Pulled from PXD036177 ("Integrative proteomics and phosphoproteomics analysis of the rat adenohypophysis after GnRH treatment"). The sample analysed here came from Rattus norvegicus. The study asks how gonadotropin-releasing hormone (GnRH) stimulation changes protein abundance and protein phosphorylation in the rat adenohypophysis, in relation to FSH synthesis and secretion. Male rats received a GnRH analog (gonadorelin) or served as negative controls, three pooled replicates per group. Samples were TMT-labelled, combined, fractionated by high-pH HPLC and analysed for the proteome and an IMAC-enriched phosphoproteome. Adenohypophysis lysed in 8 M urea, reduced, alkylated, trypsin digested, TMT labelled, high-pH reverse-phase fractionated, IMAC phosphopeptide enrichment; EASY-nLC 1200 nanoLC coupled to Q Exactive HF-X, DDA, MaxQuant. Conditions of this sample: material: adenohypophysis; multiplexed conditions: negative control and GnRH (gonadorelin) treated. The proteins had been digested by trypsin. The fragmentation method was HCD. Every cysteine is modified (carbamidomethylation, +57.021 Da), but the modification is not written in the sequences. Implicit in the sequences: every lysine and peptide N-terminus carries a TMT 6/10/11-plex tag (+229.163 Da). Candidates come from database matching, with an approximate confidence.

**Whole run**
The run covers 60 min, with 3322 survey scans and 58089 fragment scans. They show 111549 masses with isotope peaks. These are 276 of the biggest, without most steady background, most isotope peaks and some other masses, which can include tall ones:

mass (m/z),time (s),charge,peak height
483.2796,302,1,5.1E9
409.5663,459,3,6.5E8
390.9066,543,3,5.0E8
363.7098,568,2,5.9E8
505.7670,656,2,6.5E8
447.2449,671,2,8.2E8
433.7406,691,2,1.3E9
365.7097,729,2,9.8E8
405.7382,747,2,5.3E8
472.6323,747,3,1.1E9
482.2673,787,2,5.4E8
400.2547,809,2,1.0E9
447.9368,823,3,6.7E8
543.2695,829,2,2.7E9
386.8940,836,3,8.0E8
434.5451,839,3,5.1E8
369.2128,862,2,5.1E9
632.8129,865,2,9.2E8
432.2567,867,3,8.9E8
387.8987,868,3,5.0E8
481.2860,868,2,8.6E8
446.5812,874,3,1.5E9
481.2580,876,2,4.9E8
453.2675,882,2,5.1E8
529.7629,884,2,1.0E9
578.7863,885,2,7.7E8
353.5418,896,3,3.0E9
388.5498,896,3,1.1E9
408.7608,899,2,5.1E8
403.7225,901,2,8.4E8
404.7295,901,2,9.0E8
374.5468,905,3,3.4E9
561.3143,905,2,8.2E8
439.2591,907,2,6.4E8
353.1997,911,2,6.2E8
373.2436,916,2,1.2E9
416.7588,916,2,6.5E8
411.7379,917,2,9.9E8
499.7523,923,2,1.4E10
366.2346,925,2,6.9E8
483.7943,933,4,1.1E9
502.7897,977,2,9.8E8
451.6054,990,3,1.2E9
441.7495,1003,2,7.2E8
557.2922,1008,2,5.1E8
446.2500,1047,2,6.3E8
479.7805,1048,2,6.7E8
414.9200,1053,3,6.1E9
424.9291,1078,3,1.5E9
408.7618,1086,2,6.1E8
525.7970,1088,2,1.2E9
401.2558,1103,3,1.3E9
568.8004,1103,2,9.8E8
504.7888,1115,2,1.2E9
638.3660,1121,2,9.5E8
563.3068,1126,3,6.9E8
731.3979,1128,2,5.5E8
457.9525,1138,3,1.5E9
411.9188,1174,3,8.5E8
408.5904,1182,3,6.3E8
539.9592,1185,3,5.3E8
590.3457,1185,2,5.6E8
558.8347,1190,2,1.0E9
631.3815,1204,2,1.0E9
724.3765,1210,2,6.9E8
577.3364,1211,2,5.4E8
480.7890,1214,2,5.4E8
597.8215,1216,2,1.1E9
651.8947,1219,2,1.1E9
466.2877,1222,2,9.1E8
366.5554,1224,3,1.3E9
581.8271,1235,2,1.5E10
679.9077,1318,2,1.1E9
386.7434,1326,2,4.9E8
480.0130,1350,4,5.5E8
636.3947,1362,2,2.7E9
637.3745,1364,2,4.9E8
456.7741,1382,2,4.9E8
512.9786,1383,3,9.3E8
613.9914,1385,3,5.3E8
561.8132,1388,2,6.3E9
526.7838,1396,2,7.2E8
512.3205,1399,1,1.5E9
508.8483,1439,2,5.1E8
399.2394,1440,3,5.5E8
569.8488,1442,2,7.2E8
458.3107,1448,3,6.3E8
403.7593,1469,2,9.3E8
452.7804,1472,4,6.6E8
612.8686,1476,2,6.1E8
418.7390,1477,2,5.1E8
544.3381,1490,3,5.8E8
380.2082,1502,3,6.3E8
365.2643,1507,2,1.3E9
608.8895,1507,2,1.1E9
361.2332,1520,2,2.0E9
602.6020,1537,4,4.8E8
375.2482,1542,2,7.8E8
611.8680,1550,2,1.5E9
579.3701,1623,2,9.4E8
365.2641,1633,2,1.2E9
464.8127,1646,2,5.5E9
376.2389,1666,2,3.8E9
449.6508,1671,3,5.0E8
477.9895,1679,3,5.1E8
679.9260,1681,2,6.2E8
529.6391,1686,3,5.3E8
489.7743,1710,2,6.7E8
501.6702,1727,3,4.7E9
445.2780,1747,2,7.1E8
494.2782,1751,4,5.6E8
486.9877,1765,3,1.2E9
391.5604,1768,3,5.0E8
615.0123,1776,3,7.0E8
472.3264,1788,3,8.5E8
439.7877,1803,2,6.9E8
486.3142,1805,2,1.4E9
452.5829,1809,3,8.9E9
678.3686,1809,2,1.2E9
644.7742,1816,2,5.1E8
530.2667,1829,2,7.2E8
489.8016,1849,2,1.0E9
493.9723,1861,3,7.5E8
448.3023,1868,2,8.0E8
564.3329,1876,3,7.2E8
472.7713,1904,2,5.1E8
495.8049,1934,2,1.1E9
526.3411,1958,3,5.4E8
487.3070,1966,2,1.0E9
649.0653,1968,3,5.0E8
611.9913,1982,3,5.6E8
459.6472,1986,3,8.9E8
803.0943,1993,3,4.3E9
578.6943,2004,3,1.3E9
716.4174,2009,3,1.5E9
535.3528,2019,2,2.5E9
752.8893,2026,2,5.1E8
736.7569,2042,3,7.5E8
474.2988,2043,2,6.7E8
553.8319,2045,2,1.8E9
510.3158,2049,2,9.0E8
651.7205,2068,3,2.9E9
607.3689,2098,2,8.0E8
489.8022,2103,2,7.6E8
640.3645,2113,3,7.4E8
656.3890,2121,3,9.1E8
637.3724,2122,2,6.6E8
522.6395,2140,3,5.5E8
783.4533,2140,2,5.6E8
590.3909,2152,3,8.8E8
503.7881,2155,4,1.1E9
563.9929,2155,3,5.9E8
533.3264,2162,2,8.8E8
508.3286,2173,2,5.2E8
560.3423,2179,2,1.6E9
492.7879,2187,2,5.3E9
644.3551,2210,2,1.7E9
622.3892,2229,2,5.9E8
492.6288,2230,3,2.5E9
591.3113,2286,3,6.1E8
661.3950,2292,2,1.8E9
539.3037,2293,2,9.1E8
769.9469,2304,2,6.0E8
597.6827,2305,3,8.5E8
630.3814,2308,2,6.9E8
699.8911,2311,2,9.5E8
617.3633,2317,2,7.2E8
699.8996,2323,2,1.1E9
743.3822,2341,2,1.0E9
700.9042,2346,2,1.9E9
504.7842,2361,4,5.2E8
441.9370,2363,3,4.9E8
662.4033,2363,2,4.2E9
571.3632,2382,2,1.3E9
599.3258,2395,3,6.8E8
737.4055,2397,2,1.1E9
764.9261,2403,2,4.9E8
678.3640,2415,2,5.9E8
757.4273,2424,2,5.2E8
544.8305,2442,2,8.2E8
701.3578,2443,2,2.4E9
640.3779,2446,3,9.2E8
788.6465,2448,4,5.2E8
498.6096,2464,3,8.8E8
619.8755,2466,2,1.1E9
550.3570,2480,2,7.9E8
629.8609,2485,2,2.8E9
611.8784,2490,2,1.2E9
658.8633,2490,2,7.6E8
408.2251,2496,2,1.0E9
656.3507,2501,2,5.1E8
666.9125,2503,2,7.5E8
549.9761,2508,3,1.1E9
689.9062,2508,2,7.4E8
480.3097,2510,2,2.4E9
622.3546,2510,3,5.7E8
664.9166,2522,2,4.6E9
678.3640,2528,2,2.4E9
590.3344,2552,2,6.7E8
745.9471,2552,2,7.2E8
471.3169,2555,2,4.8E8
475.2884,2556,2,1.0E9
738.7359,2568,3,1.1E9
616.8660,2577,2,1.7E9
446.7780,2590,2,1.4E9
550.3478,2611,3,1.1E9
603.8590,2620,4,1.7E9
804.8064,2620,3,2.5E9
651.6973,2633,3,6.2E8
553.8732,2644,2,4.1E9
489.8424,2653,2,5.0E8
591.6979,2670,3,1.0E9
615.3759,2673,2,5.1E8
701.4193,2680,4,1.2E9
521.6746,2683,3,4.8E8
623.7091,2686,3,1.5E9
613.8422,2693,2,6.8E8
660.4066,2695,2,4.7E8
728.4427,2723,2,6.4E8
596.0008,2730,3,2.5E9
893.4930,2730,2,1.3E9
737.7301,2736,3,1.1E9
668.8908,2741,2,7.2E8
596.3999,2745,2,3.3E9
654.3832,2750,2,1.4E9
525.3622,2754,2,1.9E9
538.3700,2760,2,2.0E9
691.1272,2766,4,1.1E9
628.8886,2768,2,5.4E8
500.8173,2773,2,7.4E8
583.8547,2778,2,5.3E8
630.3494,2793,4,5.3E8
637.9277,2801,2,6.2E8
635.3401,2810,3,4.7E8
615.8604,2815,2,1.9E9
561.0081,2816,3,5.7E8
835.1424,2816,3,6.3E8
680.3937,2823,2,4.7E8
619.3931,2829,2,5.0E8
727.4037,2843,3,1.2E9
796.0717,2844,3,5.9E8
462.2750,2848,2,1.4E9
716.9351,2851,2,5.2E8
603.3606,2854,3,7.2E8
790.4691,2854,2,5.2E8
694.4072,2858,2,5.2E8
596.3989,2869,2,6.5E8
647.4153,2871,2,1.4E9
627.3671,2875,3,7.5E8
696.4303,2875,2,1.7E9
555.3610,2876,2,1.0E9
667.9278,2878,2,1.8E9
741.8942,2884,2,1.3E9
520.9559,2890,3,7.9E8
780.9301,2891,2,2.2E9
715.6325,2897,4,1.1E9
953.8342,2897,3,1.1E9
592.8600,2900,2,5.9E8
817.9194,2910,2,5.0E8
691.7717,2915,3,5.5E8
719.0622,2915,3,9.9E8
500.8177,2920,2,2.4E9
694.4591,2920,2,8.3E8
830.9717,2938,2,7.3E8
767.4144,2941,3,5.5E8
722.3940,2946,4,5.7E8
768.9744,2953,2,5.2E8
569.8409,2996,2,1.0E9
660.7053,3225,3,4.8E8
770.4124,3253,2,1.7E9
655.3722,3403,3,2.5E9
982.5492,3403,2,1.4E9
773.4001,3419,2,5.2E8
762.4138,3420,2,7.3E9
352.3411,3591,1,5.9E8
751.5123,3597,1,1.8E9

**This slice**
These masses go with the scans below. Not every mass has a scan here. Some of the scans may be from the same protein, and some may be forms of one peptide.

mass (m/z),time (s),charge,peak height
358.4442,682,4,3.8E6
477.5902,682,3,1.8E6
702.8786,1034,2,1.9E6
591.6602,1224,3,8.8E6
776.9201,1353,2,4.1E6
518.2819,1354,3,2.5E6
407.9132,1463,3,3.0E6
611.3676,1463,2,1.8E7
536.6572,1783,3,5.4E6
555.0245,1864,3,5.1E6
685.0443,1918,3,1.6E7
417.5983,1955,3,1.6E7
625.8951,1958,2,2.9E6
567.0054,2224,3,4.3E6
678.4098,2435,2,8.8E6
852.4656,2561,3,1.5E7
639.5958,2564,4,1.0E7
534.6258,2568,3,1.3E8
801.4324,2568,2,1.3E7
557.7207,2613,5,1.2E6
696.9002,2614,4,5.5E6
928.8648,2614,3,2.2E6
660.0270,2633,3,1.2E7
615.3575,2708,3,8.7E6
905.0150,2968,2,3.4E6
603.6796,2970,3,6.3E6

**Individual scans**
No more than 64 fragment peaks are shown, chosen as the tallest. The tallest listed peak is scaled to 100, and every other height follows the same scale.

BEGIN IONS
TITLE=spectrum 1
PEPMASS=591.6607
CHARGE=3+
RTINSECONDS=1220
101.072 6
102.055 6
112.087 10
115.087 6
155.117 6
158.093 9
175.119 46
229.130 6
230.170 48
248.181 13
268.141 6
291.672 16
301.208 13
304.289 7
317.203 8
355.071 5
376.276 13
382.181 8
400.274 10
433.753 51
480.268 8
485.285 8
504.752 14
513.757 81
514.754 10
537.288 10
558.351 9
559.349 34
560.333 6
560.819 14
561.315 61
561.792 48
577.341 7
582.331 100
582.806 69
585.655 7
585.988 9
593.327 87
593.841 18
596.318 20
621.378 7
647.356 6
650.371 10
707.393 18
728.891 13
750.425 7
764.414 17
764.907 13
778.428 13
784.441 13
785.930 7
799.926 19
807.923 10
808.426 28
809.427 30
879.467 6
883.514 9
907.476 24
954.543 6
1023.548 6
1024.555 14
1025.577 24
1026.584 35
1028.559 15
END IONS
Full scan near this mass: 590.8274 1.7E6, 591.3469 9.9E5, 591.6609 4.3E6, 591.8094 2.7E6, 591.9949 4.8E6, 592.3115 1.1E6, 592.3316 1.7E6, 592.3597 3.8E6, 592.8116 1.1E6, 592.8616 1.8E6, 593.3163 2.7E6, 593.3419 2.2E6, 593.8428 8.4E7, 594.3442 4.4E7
Peak identities:
Imm-Q: 101.072
Imm-E: 102.055
Imm-R-NH3: 112.087
y1-NH3: 158.093
y1: 175.119
y2-NH3: 229.130
tag ion: 230.170
y6 2+: 291.672
b1: 317.203
y8 2+: 433.753
b2: 480.268
y5: 485.285
b3: 537.288
y6: 582.331
prec-H2O 3+: 585.655
prec-NH3 3+: 585.988
b9 2+: 596.318
y13 2+: 647.356
b4: 650.371
b5: 707.393
b12 2+: 728.891
b13 2+: 764.414
b6: 778.428
b14 2+: 799.926
b7: 907.476
Call: SYGLGAEQRPPAAAR (near certain)

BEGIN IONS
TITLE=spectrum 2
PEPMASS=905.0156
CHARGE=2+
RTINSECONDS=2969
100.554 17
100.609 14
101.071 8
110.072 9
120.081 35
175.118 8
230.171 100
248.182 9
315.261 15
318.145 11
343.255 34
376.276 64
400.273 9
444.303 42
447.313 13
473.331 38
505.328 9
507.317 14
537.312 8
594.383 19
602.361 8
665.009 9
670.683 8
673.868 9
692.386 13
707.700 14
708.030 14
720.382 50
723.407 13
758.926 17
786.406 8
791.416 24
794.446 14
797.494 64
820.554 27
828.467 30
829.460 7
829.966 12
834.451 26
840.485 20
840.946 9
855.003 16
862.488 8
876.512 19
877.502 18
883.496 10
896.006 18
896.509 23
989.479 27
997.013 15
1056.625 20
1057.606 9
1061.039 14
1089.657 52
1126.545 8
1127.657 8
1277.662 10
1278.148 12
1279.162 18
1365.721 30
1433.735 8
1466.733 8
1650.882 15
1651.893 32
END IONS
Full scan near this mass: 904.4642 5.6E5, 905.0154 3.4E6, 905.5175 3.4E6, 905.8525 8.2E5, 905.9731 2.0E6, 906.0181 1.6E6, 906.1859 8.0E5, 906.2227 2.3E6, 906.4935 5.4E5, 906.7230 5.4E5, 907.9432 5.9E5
Peak identities:
Imm-Q: 101.071
Imm-F: 120.081
tag ion: 230.171
a1: 315.261
b1: 343.255
y1: 376.276
b2: 444.303
y2: 507.317
prec-H2O 2+: 896.006
prec-NH3 2+: 896.509
y9: 1365.721
b10: 1433.735
Call: LTPQMFNQLMK (near certain)

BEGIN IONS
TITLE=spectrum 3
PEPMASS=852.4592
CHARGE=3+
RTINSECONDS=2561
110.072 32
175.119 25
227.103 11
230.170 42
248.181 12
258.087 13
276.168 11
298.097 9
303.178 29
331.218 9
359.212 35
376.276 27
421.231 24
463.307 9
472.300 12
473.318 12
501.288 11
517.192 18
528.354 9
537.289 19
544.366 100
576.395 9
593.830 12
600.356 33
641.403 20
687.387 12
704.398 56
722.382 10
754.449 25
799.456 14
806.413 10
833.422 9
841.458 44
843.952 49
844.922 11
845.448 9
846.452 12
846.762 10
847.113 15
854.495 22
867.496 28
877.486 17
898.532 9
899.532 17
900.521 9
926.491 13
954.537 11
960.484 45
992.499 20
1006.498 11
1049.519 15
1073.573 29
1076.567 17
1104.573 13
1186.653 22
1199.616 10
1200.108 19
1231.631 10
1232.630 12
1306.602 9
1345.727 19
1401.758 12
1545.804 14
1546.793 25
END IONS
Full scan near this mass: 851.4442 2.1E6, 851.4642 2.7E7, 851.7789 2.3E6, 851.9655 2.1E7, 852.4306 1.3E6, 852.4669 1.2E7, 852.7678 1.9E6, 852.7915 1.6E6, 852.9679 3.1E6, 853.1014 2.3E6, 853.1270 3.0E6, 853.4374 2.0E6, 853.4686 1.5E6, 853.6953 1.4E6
Peak identities:
Imm-H: 110.072
tag ion: 230.170
HC internal: 298.097
a1: 331.218
b1: 359.212
y1: 376.276
y5 2+: 421.231
b3: 501.288
y3: 544.366
b4: 600.356
b5: 687.387
y4: 704.398
y5: 841.458
b7: 845.448
prec-H2O 3+: 846.452
b16 2+: 926.491
y6: 954.537
b8: 960.484
b17 2+: 1006.498
b9: 1073.573
b10: 1186.653
Call: EAAVSASDILQESAIHCPAK (near certain)

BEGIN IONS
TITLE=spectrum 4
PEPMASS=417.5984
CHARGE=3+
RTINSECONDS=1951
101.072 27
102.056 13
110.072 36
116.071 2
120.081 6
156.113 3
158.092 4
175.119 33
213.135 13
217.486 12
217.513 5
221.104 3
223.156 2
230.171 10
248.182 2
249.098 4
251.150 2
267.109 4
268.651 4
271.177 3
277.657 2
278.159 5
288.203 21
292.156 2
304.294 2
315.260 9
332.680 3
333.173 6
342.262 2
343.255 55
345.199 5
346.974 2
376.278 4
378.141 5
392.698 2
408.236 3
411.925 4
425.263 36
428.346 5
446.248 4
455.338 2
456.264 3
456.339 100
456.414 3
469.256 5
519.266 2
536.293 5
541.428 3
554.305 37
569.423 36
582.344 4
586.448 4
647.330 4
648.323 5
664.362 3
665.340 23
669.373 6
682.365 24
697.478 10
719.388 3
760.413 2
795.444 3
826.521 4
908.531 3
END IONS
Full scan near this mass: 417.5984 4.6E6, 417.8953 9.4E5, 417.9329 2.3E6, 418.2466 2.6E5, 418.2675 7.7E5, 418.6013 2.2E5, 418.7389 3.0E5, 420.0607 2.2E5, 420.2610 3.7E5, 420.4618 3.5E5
Peak identities:
Imm-Q: 101.072
Imm-E: 102.056
Imm-H: 110.072
y1-NH3: 158.092
y1: 175.119
y3 2+: 213.135
HI-CO internal: 223.156
tag ion: 230.171
EH-H2O internal: 249.098
HI internal: 251.150
EH internal: 267.109
y4-H2O 2+: 268.651
y2-NH3: 271.177
y4 2+: 277.657
y2: 288.203
a1: 315.260
y5-H2O 2+: 332.680
y5-NH3 2+: 333.173
b1: 343.255
y3-NH3: 408.236
prec-NH3 3+: 411.925
y3: 425.263
a2: 428.346
b2: 456.339
y4-H2O: 536.293
a3: 541.428
y4: 554.305
b3: 569.423
y5-NH3: 665.340
y5: 682.365
b4: 697.478
y6: 795.444
b5: 826.521
y7: 908.531
Call: ILLQEHIR (near certain)

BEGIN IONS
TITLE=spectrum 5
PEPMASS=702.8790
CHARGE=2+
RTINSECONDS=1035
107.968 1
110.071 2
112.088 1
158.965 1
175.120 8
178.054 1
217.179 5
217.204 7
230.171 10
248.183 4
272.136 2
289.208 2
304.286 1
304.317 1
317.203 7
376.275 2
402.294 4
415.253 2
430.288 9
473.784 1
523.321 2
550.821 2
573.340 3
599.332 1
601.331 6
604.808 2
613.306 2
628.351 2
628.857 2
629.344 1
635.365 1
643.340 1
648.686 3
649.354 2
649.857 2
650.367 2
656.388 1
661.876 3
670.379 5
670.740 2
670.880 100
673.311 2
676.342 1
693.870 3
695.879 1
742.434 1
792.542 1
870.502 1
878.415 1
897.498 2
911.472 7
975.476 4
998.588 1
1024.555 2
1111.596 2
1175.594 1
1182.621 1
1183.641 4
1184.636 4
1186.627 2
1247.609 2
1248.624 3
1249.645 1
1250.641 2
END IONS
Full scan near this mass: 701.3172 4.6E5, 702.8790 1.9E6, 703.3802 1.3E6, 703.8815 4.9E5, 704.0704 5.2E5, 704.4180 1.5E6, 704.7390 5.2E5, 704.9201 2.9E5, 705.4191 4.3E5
Peak identities:
Imm-R-NH3: 112.088
y1: 175.120
tag ion: 230.171
y2-NH3: 272.136
a1: 289.208
b1: 317.203
a2: 402.294
b2: 430.288
y5-CH4SO: 599.332
prec-CH4SO 2+: 670.880
prec-H2O 2+: 693.870
b5: 742.434
b6: 870.502
y7: 878.415
y8-CH4SO: 911.472
y8: 975.476
y9-CH4SO: 1024.555
Call: SLPSQQM[Oxidation]VNR (near certain)

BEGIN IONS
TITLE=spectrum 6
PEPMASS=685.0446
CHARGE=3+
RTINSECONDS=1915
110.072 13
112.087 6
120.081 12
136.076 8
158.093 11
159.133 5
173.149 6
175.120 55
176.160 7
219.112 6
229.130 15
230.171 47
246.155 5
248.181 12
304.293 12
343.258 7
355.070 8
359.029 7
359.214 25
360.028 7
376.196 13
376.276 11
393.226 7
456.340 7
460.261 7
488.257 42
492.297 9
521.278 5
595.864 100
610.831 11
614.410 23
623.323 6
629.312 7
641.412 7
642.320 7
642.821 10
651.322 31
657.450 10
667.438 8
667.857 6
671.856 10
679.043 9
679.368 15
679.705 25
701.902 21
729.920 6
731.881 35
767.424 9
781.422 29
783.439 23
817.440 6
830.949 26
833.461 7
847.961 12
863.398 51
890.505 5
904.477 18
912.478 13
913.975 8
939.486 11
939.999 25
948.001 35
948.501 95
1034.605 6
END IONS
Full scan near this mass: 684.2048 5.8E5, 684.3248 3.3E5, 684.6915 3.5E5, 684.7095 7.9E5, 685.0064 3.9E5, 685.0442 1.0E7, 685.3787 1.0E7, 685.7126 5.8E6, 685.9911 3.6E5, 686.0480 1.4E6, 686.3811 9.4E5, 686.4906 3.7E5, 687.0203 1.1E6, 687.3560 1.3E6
Peak identities:
Imm-R-NH3: 112.087
Imm-F: 120.081
Imm-Y: 136.076
y1-NH3: 158.093
y1: 175.120
FA internal: 219.112
y2-NH3: 229.130
tag ion: 230.171
y2: 246.155
b1: 359.214
y3-NH3: 376.196
y3: 393.226
a2: 460.261
b2: 488.257
y4: 492.297
y8 2+: 595.864
b6 2+: 610.831
a3: 623.323
b3: 651.322
b7 2+: 667.857
prec-H2O 3+: 679.043
prec-NH3 3+: 679.368
prec-NH3 3+ isotope: 679.705
y10 2+: 701.902
b8 2+: 731.881
b9 2+: 781.422
y11 2+: 783.439
b10 2+: 830.949
y7: 833.461
y12 2+: 847.961
b5: 863.398
b11 2+: 904.477
b12 2+: 939.999
Call: EEYPDKNQVVFAR (near certain)

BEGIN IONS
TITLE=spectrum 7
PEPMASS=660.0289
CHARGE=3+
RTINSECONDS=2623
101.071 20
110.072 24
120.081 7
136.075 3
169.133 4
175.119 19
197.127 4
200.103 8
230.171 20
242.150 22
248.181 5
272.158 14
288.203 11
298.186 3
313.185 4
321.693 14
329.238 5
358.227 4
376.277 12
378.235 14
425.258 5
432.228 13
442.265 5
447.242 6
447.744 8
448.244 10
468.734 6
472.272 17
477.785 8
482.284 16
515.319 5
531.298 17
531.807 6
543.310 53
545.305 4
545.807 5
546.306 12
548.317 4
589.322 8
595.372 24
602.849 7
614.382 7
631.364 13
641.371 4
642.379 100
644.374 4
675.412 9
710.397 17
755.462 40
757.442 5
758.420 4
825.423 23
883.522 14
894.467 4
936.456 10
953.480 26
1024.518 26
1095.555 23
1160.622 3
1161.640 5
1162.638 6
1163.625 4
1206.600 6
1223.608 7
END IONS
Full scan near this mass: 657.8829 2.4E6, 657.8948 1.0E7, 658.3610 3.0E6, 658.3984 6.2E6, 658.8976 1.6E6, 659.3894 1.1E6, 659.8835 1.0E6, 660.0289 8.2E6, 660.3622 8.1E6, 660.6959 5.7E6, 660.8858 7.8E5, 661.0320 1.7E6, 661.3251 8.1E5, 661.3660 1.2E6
Peak identities:
Imm-Q: 101.071
Imm-H: 110.072
y1: 175.119
QA internal: 200.103
tag ion: 230.171
LQ internal: 242.150
y2: 288.203
y5 2+: 298.186
LQA internal: 313.185
b1: 358.227
y3: 425.258
y8-NH3 2+: 468.734
b2: 472.272
y4: 482.284
a3: 515.319
b3: 543.310
y5: 595.372
a4: 614.382
b4: 642.379
y6: 710.397
b5: 755.462
y7: 825.423
b6: 883.522
y8-NH3: 936.456
y8: 953.480
y9: 1024.518
y10: 1095.555
y11: 1223.608
Call: QNAVLQAAQDDLGHLR (near certain)

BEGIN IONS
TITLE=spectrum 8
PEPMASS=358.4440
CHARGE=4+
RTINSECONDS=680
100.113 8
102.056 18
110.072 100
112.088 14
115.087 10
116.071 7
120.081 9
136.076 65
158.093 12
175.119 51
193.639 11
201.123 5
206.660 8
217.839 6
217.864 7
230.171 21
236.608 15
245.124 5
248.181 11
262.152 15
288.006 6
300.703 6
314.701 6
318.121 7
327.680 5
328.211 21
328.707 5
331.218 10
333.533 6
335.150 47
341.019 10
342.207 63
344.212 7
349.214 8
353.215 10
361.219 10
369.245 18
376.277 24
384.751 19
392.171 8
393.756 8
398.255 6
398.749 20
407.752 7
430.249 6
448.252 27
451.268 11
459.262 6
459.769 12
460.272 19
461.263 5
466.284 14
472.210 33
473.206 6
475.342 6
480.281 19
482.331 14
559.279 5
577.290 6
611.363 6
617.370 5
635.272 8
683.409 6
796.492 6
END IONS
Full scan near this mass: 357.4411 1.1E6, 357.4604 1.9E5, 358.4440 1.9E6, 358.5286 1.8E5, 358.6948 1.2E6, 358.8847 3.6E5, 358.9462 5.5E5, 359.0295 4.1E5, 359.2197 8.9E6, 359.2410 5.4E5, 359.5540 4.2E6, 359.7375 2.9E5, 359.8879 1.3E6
Peak identities:
Imm-E: 102.056
Imm-H: 110.072
Imm-R-NH3: 112.088
Imm-Y: 136.076
y1-NH3: 158.093
y1: 175.119
b1 2+: 193.639
tag ion: 230.171
y3 2+: 236.608
y2-NH3: 318.121
y2: 335.150
b4 2+: 342.207
b5 2+: 398.749
y3: 472.210
b6 2+: 480.281
y4: 635.272
b4: 683.409
b5: 796.492
Call: RPAEIYHCR (near certain)

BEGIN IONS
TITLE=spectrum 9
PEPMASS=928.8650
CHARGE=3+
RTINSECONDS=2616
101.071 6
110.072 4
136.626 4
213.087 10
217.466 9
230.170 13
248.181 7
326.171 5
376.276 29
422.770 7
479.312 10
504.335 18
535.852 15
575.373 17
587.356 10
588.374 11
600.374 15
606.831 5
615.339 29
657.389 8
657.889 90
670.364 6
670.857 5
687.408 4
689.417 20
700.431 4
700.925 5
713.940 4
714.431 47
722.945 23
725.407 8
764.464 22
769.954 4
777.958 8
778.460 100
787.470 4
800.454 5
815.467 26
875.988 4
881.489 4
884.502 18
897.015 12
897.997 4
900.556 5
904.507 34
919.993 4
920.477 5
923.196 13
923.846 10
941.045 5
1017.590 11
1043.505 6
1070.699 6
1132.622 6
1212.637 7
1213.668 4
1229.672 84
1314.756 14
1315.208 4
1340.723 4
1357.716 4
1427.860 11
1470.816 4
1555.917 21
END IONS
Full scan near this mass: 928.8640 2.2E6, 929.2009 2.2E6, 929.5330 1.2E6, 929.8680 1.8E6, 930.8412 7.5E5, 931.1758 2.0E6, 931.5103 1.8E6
Peak identities:
Imm-Q: 101.071
PD internal: 213.087
tag ion: 230.170
PDI internal: 326.171
y1: 376.276
b3 2+: 422.770
b4 2+: 479.312
y2: 504.335
b5 2+: 535.852
y3: 575.373
b6 2+: 600.374
y9-NH3 2+: 606.831
y9 2+: 615.339
b7 2+: 657.889
y10-H2O 2+: 670.364
y10-NH3 2+: 670.857
y4: 689.417
b8 2+: 714.431
b9-NH3 2+: 769.954
b9 2+: 778.460
y5-NH3: 800.454
b11-NH3 2+: 875.988
b11 2+: 884.502
y6: 904.507
prec-NH3 3+: 923.196
b12 2+: 941.045
y7: 1017.590
b5: 1070.699
y8: 1132.622
y9-NH3: 1212.637
y9: 1229.672
b8: 1427.860
y11: 1470.816
b9: 1555.917
Call: KQELIEDLQPDISQNAQK (near certain)

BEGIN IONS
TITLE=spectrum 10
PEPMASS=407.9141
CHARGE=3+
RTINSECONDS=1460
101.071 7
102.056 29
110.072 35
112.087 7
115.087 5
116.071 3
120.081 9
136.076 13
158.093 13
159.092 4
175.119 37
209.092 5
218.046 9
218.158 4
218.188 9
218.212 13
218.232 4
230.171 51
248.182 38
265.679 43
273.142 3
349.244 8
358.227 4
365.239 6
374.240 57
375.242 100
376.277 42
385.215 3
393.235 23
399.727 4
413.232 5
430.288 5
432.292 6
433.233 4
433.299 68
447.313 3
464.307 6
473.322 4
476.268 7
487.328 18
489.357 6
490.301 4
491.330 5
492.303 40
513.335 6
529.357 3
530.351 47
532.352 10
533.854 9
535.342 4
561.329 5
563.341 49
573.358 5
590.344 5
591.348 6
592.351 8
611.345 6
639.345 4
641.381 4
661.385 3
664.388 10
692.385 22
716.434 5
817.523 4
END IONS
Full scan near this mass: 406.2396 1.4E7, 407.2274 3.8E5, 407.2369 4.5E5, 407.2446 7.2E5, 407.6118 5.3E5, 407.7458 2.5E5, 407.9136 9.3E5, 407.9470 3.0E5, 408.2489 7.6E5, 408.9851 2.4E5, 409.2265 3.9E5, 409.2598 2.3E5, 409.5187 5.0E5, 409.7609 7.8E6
Peak identities:
Imm-E: 102.056
Imm-Y: 136.076
tag ion: 230.171
y3 2+: 265.679
a1: 365.239
y1: 376.277
b1: 393.235
y2: 433.299
a2: 464.307
b2: 492.303
y3: 530.351
a3: 535.342
b3: 563.341
y4-H2O: 641.381
a4: 664.388
b4: 692.385
Call: YVAEPGK (near certain)

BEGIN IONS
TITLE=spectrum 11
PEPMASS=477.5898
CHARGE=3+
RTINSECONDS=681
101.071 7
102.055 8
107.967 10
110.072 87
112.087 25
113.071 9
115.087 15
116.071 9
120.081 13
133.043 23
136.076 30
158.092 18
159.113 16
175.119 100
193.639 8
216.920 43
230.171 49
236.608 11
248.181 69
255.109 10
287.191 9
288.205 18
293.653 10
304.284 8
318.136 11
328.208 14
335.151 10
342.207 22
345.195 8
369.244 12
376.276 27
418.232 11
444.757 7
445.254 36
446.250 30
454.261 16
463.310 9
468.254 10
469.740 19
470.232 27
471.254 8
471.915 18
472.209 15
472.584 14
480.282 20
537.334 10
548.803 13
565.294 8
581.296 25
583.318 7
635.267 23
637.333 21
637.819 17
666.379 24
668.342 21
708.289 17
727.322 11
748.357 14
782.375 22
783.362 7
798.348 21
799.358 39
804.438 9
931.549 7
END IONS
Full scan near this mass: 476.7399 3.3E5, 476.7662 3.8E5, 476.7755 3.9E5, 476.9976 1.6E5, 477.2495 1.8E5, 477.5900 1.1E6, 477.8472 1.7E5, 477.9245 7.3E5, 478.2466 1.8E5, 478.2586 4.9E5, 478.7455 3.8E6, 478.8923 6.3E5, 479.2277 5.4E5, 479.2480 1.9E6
Same neutral mass as scan 8, at another charge and at about the same time. Recurring here: that scan's b1 2+, b4 2+, b6 2+, y1, y2, y3, y3 2+ and y4.
Peak identities:
Imm-E: 102.055
Imm-H: 110.072
Imm-R-NH3: 112.087
Imm-C(cam): 133.043
Imm-Y: 136.076
y1-NH3: 158.092
y1: 175.119
b1 2+: 193.639
tag ion: 230.171
y3 2+: 236.608
y4 2+: 318.136
y2: 335.151
b4 2+: 342.207
prec-NH3 3+: 471.915
y3: 472.209
b6 2+: 480.282
b3-NH3: 537.334
b7 2+: 548.803
y4: 635.267
b4-NH3: 666.379
y5: 748.357
Call: RPAEIYHCR (near certain)

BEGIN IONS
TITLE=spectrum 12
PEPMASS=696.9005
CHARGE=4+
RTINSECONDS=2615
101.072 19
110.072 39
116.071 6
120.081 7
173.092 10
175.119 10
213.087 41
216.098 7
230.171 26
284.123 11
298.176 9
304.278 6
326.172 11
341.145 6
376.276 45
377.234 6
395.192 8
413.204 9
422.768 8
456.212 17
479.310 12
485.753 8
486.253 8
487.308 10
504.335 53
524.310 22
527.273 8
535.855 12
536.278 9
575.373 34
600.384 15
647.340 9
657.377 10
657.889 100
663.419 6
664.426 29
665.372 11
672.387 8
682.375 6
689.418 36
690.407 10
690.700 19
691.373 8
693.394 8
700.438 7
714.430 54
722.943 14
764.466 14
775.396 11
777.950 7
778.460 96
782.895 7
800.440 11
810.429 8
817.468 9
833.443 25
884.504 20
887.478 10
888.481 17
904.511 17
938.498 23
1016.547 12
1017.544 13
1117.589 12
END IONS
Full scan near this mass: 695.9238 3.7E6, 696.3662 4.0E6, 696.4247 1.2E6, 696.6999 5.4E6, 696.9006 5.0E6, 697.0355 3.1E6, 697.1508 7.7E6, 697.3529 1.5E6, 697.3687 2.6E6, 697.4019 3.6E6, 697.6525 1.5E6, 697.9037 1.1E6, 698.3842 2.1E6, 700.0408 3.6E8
The same neutral mass as scan 9, in a different charge state and at about the same time. The peaks in common include that scan's b8 2+, b9 2+, b11 2+, y1, y2, y3, y4 and y6.
Peak identities:
Imm-Q: 101.072
PD internal: 213.087
SQ internal: 216.098
tag ion: 230.171
PDI internal: 326.172
QPD internal: 341.145
y1: 376.276
PDIS internal: 413.204
b3 2+: 422.768
b4 2+: 479.310
y2-NH3: 487.308
y2: 504.335
b5 2+: 535.855
y3: 575.373
b6 2+: 600.384
b7 2+: 657.889
y4-NH3: 672.387
y4: 689.418
b8 2+: 714.430
b9 2+: 778.460
y5-NH3: 800.440
y5: 817.468
b11 2+: 884.504
y6-NH3: 887.478
y6: 904.511
Call: KQELIEDLQPDISQNAQK (near certain)
Probable second peptide in the scan: FFPPDHTQLQEELTR, charge 3, m/z 696.37; its peaks: y1 175.119, b2 524.310, y5 647.340, y6 775.396, b5 833.443, y7 888.481, y9 1117.589

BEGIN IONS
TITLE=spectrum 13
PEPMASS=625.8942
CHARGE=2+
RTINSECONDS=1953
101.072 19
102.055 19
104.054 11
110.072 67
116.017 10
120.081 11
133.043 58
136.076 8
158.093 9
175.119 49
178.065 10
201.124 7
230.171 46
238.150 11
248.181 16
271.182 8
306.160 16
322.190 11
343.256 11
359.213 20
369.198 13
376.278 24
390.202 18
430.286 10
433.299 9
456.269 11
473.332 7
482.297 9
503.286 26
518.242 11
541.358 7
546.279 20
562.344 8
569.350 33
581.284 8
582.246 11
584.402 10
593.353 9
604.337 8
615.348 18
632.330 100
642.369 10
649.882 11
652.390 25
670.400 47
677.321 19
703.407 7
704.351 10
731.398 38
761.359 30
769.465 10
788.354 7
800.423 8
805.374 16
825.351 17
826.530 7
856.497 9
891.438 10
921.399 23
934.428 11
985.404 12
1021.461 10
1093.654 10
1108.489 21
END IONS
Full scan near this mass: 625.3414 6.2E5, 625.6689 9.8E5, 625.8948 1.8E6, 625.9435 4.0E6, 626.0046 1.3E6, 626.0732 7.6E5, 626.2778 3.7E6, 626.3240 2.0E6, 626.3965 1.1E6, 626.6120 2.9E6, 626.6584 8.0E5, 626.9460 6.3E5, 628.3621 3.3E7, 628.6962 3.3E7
Same neutral mass as scan 4, at another charge and at about the same time. Shared peaks include scan 4's b1, b5 and y1.
Peak identities:
Imm-Q: 101.072
Imm-E: 102.055
Imm-H: 110.072
y1-NH3: 158.093
y1: 175.119
tag ion: 230.171
b1: 343.256
b6 2+: 482.297
b5: 826.530
Call: ILLQEHIR (very likely)
Probable second peptide in the scan: EPITVSSEQMSHFR, charge 3, m/z 626.32; its peaks: y2 322.190, b2 456.269, y4 546.279, b3 569.350, b4 670.400, y5 677.321, b5 769.465, y6 805.374, b6 856.497, y9 1108.489

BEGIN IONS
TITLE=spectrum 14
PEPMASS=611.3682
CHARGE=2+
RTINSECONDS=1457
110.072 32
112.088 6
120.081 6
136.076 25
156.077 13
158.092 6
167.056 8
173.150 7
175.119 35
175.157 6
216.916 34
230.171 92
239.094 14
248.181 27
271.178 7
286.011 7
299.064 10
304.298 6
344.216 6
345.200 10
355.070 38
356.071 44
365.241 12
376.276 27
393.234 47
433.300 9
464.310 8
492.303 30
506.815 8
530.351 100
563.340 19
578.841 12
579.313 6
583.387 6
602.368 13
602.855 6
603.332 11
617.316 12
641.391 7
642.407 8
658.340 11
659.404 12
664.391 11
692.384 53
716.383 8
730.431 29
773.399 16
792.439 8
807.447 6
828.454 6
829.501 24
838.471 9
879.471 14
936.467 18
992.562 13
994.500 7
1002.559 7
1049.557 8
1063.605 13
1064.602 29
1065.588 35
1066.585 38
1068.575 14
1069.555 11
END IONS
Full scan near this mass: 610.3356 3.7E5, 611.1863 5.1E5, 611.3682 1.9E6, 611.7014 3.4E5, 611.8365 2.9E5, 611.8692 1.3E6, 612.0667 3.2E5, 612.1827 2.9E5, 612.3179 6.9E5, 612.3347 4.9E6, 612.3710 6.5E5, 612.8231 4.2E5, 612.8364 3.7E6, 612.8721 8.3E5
Same neutral mass as scan 10, in a different charge state and at about the same time. The peaks in common include scan 10's b1, b2, b3, b4, y1, y2 and y3.
Peak identities:
Imm-Y: 136.076
tag ion: 230.171
a1: 365.241
y1: 376.276
b1: 393.234
y2: 433.300
a2: 464.310
b2: 492.303
y3: 530.351
b3: 563.340
prec-H2O 2+: 602.368
prec-NH3 2+: 602.855
a4: 664.391
b4: 692.384
y5: 730.431
b6-H2O: 828.454
y6: 829.501
Call: YVAEPGK (near certain)
Probable second peptide in the scan: DSANVGYLR, charge 2, m/z 612.33; its peaks: y1 175.119, b5 716.383, b6 773.399, y7 792.439, y8 879.471, b7 936.467

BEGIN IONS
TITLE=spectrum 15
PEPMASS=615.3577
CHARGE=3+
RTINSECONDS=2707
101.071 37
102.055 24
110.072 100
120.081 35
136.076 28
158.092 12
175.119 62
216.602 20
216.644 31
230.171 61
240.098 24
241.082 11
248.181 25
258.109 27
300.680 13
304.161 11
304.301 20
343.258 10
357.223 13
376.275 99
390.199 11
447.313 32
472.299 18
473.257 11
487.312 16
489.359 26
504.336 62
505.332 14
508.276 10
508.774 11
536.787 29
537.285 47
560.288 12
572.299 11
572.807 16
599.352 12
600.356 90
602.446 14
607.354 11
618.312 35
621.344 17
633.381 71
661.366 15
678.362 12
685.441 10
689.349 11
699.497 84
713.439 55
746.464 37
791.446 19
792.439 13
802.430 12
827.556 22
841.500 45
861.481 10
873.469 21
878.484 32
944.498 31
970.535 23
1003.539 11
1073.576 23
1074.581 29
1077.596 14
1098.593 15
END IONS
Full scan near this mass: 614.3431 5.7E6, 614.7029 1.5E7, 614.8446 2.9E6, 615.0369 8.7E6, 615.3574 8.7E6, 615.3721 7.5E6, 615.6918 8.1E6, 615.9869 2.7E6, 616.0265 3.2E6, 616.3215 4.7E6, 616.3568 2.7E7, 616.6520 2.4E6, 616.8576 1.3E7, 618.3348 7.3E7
Peak identities:
Imm-Q: 101.071
Imm-E: 102.055
tag ion: 230.171
b1: 343.258
y1: 376.275
b2: 472.299
y2-NH3: 487.312
y2: 504.336
b3: 600.356
y3: 633.381
y9-NH3 2+: 678.362
a4: 685.441
b4: 713.439
y4: 746.464
b5: 841.500
b6: 970.535
b7: 1098.593
Call: IEQLQEQLEQK (near certain)
Probable second peptide in the scan: CLDALAALR, charge 2, m/z 616.36; its peaks: y1 175.119, b3 618.312, b4 689.349, b5 802.430, b6 873.469

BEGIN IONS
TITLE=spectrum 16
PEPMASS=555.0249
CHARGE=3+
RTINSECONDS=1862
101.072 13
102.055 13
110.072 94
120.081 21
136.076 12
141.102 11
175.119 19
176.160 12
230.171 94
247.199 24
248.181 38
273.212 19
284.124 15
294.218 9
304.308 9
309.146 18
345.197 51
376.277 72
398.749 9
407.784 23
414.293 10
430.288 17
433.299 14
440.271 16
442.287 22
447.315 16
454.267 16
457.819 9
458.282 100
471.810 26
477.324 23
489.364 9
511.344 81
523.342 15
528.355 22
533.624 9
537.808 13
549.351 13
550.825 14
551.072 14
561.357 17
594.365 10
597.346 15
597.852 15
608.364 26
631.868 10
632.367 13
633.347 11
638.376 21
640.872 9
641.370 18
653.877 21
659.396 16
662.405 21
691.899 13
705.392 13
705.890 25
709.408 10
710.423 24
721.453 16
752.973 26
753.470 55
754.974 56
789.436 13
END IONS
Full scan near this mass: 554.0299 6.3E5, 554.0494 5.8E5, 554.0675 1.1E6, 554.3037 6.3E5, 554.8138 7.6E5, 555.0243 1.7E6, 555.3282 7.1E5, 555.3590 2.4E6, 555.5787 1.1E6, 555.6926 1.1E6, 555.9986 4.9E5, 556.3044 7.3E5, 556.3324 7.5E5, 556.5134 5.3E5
Peak identities:
Imm-Q: 101.072
tag ion: 230.171
b1 2+: 294.218
y1: 376.277
b3 2+: 407.784
b4 2+: 471.810
y2: 477.324
b5 2+: 528.355
prec-NH3 3+: 549.351
y3: 608.364
y4: 721.453
Call: KVQQLMTK (near certain)

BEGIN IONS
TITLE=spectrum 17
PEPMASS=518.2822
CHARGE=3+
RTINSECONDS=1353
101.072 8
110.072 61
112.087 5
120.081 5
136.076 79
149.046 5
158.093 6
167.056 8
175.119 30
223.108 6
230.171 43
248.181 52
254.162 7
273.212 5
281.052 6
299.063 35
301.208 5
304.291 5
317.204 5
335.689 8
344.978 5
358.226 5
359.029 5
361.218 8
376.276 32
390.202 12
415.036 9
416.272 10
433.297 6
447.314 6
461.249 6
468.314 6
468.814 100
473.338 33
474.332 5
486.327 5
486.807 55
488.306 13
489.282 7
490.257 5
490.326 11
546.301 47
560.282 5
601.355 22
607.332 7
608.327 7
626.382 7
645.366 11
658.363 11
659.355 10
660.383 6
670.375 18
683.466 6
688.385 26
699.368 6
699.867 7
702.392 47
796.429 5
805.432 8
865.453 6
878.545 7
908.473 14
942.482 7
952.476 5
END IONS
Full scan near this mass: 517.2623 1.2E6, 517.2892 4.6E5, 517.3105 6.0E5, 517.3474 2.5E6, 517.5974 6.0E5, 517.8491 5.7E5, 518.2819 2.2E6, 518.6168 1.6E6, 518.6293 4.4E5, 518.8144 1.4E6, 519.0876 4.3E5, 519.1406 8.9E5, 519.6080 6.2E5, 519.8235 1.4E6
Peak identities:
Imm-Q: 101.072
Imm-R-NH3: 112.087
Imm-Y: 136.076
y1-NH3: 158.093
y1: 175.119
tag ion: 230.171
b1: 317.204
y3: 361.218
b2: 416.272
y4: 489.282
y5: 546.301
y11-H2O 2+: 560.282
b4: 601.355
y6: 645.366
b5-H2O: 670.375
b5: 688.385
y7: 702.392
y8: 865.453
b7: 908.473
y9: 952.476
Call: SVGQSYGVGQSVR (near certain)

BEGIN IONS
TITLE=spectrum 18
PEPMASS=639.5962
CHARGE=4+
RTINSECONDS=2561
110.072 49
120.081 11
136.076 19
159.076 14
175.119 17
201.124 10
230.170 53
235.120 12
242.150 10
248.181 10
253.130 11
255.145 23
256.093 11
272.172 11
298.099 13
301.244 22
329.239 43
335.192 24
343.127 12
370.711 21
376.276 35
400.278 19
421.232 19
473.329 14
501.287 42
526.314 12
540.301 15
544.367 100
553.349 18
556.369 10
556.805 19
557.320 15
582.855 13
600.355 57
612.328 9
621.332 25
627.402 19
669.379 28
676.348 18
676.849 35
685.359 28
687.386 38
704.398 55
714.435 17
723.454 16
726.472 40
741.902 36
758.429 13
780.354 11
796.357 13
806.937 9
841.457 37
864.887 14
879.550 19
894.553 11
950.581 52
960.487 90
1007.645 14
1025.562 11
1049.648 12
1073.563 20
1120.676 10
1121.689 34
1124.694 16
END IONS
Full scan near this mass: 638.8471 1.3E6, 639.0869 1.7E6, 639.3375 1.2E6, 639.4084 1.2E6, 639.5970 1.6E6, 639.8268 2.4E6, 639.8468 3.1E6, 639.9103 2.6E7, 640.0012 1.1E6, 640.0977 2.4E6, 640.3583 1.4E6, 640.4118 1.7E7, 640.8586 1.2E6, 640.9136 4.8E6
The same neutral mass as scan 3, at another charge and at about the same time. The peaks in common include that scan's b5, b8, b9, y1, y3, y4, y5 and y5 2+.
Peak identities:
Imm-H: 110.072
SA internal: 159.076
tag ion: 230.170
LQ internal: 242.150
HC internal: 298.099
y1: 376.276
y5 2+: 421.232
b3: 501.287
y3: 544.367
y8 2+: 556.805
b4: 600.355
y9-H2O 2+: 612.328
y9 2+: 621.332
b5-H2O: 669.379
y10-H2O 2+: 676.348
y10-NH3 2+: 676.849
y10 2+: 685.359
b5: 687.386
y4: 704.398
y11 2+: 741.902
b6: 758.429
y5: 841.457
b8: 960.487
b9: 1073.563
Call: EAAVSASDILQESAIHCPAK (near certain)
Probable second peptide in the scan: VAGVAVPALPR, charge 2, m/z 639.91; its peaks: y1 175.119, y2 272.172, b2 400.278, y5 553.349, b4 556.369, b5 627.402, y7 723.454, b6 726.472, y10 950.581, b9 1007.645

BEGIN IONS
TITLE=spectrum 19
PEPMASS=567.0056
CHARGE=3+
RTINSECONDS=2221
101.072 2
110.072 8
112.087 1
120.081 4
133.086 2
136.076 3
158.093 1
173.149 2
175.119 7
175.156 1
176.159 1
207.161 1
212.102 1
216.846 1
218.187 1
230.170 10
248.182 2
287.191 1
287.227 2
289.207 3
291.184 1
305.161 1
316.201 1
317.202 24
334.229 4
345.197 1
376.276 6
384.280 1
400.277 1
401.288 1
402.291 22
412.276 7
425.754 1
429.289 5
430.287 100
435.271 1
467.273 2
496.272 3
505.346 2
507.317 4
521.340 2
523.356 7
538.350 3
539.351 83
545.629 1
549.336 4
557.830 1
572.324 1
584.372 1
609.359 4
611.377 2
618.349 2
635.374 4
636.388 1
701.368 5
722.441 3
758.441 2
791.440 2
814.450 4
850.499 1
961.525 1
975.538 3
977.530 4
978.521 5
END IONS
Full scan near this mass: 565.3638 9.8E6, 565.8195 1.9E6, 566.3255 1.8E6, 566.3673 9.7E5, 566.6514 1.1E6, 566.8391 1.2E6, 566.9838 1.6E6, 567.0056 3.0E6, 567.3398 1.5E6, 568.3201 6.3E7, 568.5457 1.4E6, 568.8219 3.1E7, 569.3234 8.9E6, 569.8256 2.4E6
Peak identities:
Imm-Q: 101.072
Imm-H: 110.072
tag ion: 230.170
y1: 376.276
b5 2+: 425.754
b6-H2O 2+: 467.273
b2: 496.272
y2: 507.317
b3: 609.359
y3-NH3: 618.349
y3: 635.374
b4: 722.441
b5: 850.499
Call: HEIIQTLQMK (very likely)

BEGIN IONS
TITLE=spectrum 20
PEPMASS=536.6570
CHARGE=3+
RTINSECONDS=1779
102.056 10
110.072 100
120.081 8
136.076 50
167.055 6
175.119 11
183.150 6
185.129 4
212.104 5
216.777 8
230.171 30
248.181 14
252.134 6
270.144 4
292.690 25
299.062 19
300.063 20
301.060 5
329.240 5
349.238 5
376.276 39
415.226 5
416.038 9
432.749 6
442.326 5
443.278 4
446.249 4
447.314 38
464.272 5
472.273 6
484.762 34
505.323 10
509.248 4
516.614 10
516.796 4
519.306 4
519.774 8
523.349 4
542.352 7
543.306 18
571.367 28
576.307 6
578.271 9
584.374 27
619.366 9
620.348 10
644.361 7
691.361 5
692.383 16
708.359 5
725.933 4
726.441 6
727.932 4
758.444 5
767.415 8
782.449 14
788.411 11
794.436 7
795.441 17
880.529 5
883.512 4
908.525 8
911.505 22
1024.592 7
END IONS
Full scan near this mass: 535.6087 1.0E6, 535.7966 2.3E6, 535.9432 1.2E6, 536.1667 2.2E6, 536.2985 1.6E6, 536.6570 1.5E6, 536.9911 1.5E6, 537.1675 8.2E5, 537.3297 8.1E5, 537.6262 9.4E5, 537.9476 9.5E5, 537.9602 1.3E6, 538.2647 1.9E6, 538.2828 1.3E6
Peak identities:
Imm-E: 102.056
Imm-H: 110.072
tag ion: 230.171
y3 2+: 292.690
b1: 329.240
y4 2+: 349.238
y1: 376.276
b2: 442.326
y2: 447.314
y7 2+: 519.306
b3: 571.367
y3: 584.374
a6: 883.512
b6: 911.505
b7: 1024.592
Call: VIEPNEIHAK (near certain)

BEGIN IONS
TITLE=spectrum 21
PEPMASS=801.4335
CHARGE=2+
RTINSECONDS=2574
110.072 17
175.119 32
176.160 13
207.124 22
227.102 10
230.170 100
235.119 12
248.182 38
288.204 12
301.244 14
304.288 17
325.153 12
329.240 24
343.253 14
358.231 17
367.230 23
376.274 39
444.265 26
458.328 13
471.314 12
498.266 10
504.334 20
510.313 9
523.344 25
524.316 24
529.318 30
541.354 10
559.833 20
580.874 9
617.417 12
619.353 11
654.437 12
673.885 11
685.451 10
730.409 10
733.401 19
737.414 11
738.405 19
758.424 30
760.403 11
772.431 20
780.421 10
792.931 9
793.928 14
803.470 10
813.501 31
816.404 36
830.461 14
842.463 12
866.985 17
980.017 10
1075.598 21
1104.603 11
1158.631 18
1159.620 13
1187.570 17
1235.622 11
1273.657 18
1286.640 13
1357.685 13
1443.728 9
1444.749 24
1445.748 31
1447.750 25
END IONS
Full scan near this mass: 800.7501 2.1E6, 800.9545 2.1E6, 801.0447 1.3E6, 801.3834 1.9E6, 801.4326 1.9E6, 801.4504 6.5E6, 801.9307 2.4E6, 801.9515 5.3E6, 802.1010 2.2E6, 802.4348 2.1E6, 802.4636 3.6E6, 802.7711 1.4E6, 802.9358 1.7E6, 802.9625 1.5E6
Peak identities:
Imm-H: 110.072
tag ion: 230.170
b1: 367.230
y1: 376.274
b2: 498.266
y2: 523.344
b4: 760.403
prec-NH3 2+: 792.931
y5: 842.463
y7: 1104.603
y8: 1235.622
Call: HMYVFGDFK (very likely)
Probable second peptide in the scan: VDLSQPLIATCR, charge 2, m/z 801.45; its peaks: y1 175.119, b2 444.265, y6 733.401, y7 830.461, y10 1158.631, y11 1273.657

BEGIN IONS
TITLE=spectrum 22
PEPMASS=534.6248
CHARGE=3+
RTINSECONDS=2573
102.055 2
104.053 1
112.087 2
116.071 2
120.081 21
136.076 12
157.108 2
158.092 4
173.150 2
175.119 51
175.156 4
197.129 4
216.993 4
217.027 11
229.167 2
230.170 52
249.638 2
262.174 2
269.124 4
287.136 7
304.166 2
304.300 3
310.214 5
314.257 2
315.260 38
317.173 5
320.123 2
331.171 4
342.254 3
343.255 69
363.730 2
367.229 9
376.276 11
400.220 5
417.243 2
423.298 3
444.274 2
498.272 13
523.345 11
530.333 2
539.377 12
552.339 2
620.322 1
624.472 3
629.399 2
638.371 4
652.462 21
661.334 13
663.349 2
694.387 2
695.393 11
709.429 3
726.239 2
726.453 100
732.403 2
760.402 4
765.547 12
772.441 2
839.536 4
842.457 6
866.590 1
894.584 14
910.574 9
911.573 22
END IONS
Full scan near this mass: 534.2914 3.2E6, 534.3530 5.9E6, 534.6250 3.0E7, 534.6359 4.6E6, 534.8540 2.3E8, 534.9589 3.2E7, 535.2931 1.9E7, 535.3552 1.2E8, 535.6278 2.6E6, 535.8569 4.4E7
Same neutral mass as scan 21, in a different charge state and at about the same time. Shared peaks include scan 21's b1, b2, b4, y1, y2 and y5.
Peak identities:
Imm-M: 104.053
Imm-F: 120.081
Imm-Y: 136.076
tag ion: 230.170
b2 2+: 249.638
y2 2+: 262.174
b3 2+: 331.171
b1: 367.229
y1: 376.276
b2: 498.272
y2: 523.345
y3: 638.371
b3: 661.334
y4: 695.393
a4: 732.403
b4: 760.402
y5: 842.457
Call: HMYVFGDFK (near certain)
Probable second peptide in the scan: IPVIIER, charge 2, m/z 534.85; its peaks: y1 175.119, y3 417.243, y4 530.333, b3 539.377, y5 629.399, b4 652.462, y6 726.453, b5 765.547, b6 894.584

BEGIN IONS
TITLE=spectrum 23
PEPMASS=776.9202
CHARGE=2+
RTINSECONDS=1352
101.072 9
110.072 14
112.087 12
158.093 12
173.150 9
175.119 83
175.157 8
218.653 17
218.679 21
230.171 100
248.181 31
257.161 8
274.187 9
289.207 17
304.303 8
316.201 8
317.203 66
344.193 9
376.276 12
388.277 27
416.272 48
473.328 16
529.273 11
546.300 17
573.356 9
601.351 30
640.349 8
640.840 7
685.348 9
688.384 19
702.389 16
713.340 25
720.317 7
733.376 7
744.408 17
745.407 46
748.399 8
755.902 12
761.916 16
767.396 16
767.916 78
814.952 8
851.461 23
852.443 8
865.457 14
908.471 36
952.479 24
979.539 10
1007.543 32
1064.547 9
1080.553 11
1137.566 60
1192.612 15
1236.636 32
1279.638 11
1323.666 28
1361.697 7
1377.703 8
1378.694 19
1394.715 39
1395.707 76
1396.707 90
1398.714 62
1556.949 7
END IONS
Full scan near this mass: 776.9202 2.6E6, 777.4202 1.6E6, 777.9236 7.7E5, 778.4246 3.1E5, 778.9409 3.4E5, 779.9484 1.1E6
Same neutral mass as scan 17, at another charge and at about the same time. The peaks in common include that scan's b4, b5, b7, y1, y5, y7, y8 and y9.
Peak identities:
Imm-Q: 101.072
Imm-R-NH3: 112.087
y1-NH3: 158.093
y1: 175.119
tag ion: 230.171
y2-NH3: 257.161
y2: 274.187
a1: 289.207
b1: 317.203
y3-NH3: 344.193
a2: 388.277
b2: 416.272
y5-NH3: 529.273
y5: 546.300
a4: 573.356
b4: 601.351
b5: 688.384
y7: 702.389
prec-H2O 2+: 767.916
b6: 851.461
y8: 865.457
b7: 908.471
y9: 952.479
a8: 979.539
b8: 1007.543
b9: 1064.547
y10: 1080.553
y11: 1137.566
b10: 1192.612
y12: 1236.636
b11: 1279.638
b12-NH3: 1361.697
b12: 1378.694
Call: SVGQSYGVGQSVR (near certain)

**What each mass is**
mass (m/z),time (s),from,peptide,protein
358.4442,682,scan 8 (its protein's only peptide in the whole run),RPAEIYHCR,Mrpl22 (rests on one peptide)
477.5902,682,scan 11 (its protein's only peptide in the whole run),RPAEIYHCR,Mrpl22 (rests on one peptide)
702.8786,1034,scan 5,SLPSQQM[Oxidation]VNR,Adnp
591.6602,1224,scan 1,SYGLGAEQRPPAAAR,Adnp
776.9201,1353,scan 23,SVGQSYGVGQSVR,Adnp
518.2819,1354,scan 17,SVGQSYGVGQSVR,Adnp
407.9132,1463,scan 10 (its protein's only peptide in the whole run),YVAEPGK,Wfdc1 (rests on one peptide)
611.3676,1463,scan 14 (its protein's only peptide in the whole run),YVAEPGK,Wfdc1 (rests on one peptide)
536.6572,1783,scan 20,VIEPNEIHAK,Selenbp1
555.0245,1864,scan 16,KVQQLMTK,Eif4g3
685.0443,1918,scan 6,EEYPDKNQVVFAR,Erp44
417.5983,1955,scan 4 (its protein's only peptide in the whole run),ILLQEHIR,Atl2 (rests on one peptide)
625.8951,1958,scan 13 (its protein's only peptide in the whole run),ILLQEHIR,Atl2 (rests on one peptide)
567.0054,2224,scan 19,HEIIQTLQMK,Selenbp1
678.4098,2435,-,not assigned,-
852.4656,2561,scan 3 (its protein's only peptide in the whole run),EAAVSASDILQESAIHCPAK,Custos (rests on one peptide)
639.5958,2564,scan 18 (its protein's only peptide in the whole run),EAAVSASDILQESAIHCPAK,Custos (rests on one peptide)
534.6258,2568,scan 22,HMYVFGDFK,Erp44
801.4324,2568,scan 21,HMYVFGDFK,Erp44
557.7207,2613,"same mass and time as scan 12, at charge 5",KQELIEDLQPDISQNAQK,Hook1
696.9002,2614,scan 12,KQELIEDLQPDISQNAQK,Hook1
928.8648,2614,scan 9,KQELIEDLQPDISQNAQK,Hook1
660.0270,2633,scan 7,QNAVLQAAQDDLGHLR,Rabep1
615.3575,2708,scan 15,IEQLQEQLEQK,Hook1
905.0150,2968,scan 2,LTPQMFNQLMK,Eif4g3
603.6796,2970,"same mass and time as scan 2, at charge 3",LTPQMFNQLMK,Eif4g3

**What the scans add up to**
- Scans 1, 5, 17 and 23: 3 peptides of Activity-dependent neuroprotector homeobox protein (Adnp, Q9JKL8). These scans cover residues 297-306, 336-348 and 377-391 of its 1103 residues.
- Scans 2 and 16: 2 peptides of Eukaryotic translation initiation factor 4 gamma, 3 (Eif4g3, A0A8I6A378). These scans cover residues 950-960 and 1198-1205 of its 1769 residues.
- Scans 6, 21 and 22: 2 peptides of Endoplasmic reticulum resident protein 44 (Erp44, A6KJF6). These scans cover residues 77-89 and 328-336 of its 406 residues.
- Scans 9, 12 and 15: 2 peptides of Hook microtubule-tethering protein 1 (Hook1, A0ABK0LH30). These scans cover residues 494-504 and 572-589 of its 733 residues.
- Scans 19 and 20: 2 peptides of Methanethiol oxidase (Selenbp1, Q8VIF7). These scans cover residues 121-130 and 236-245 of its 472 residues.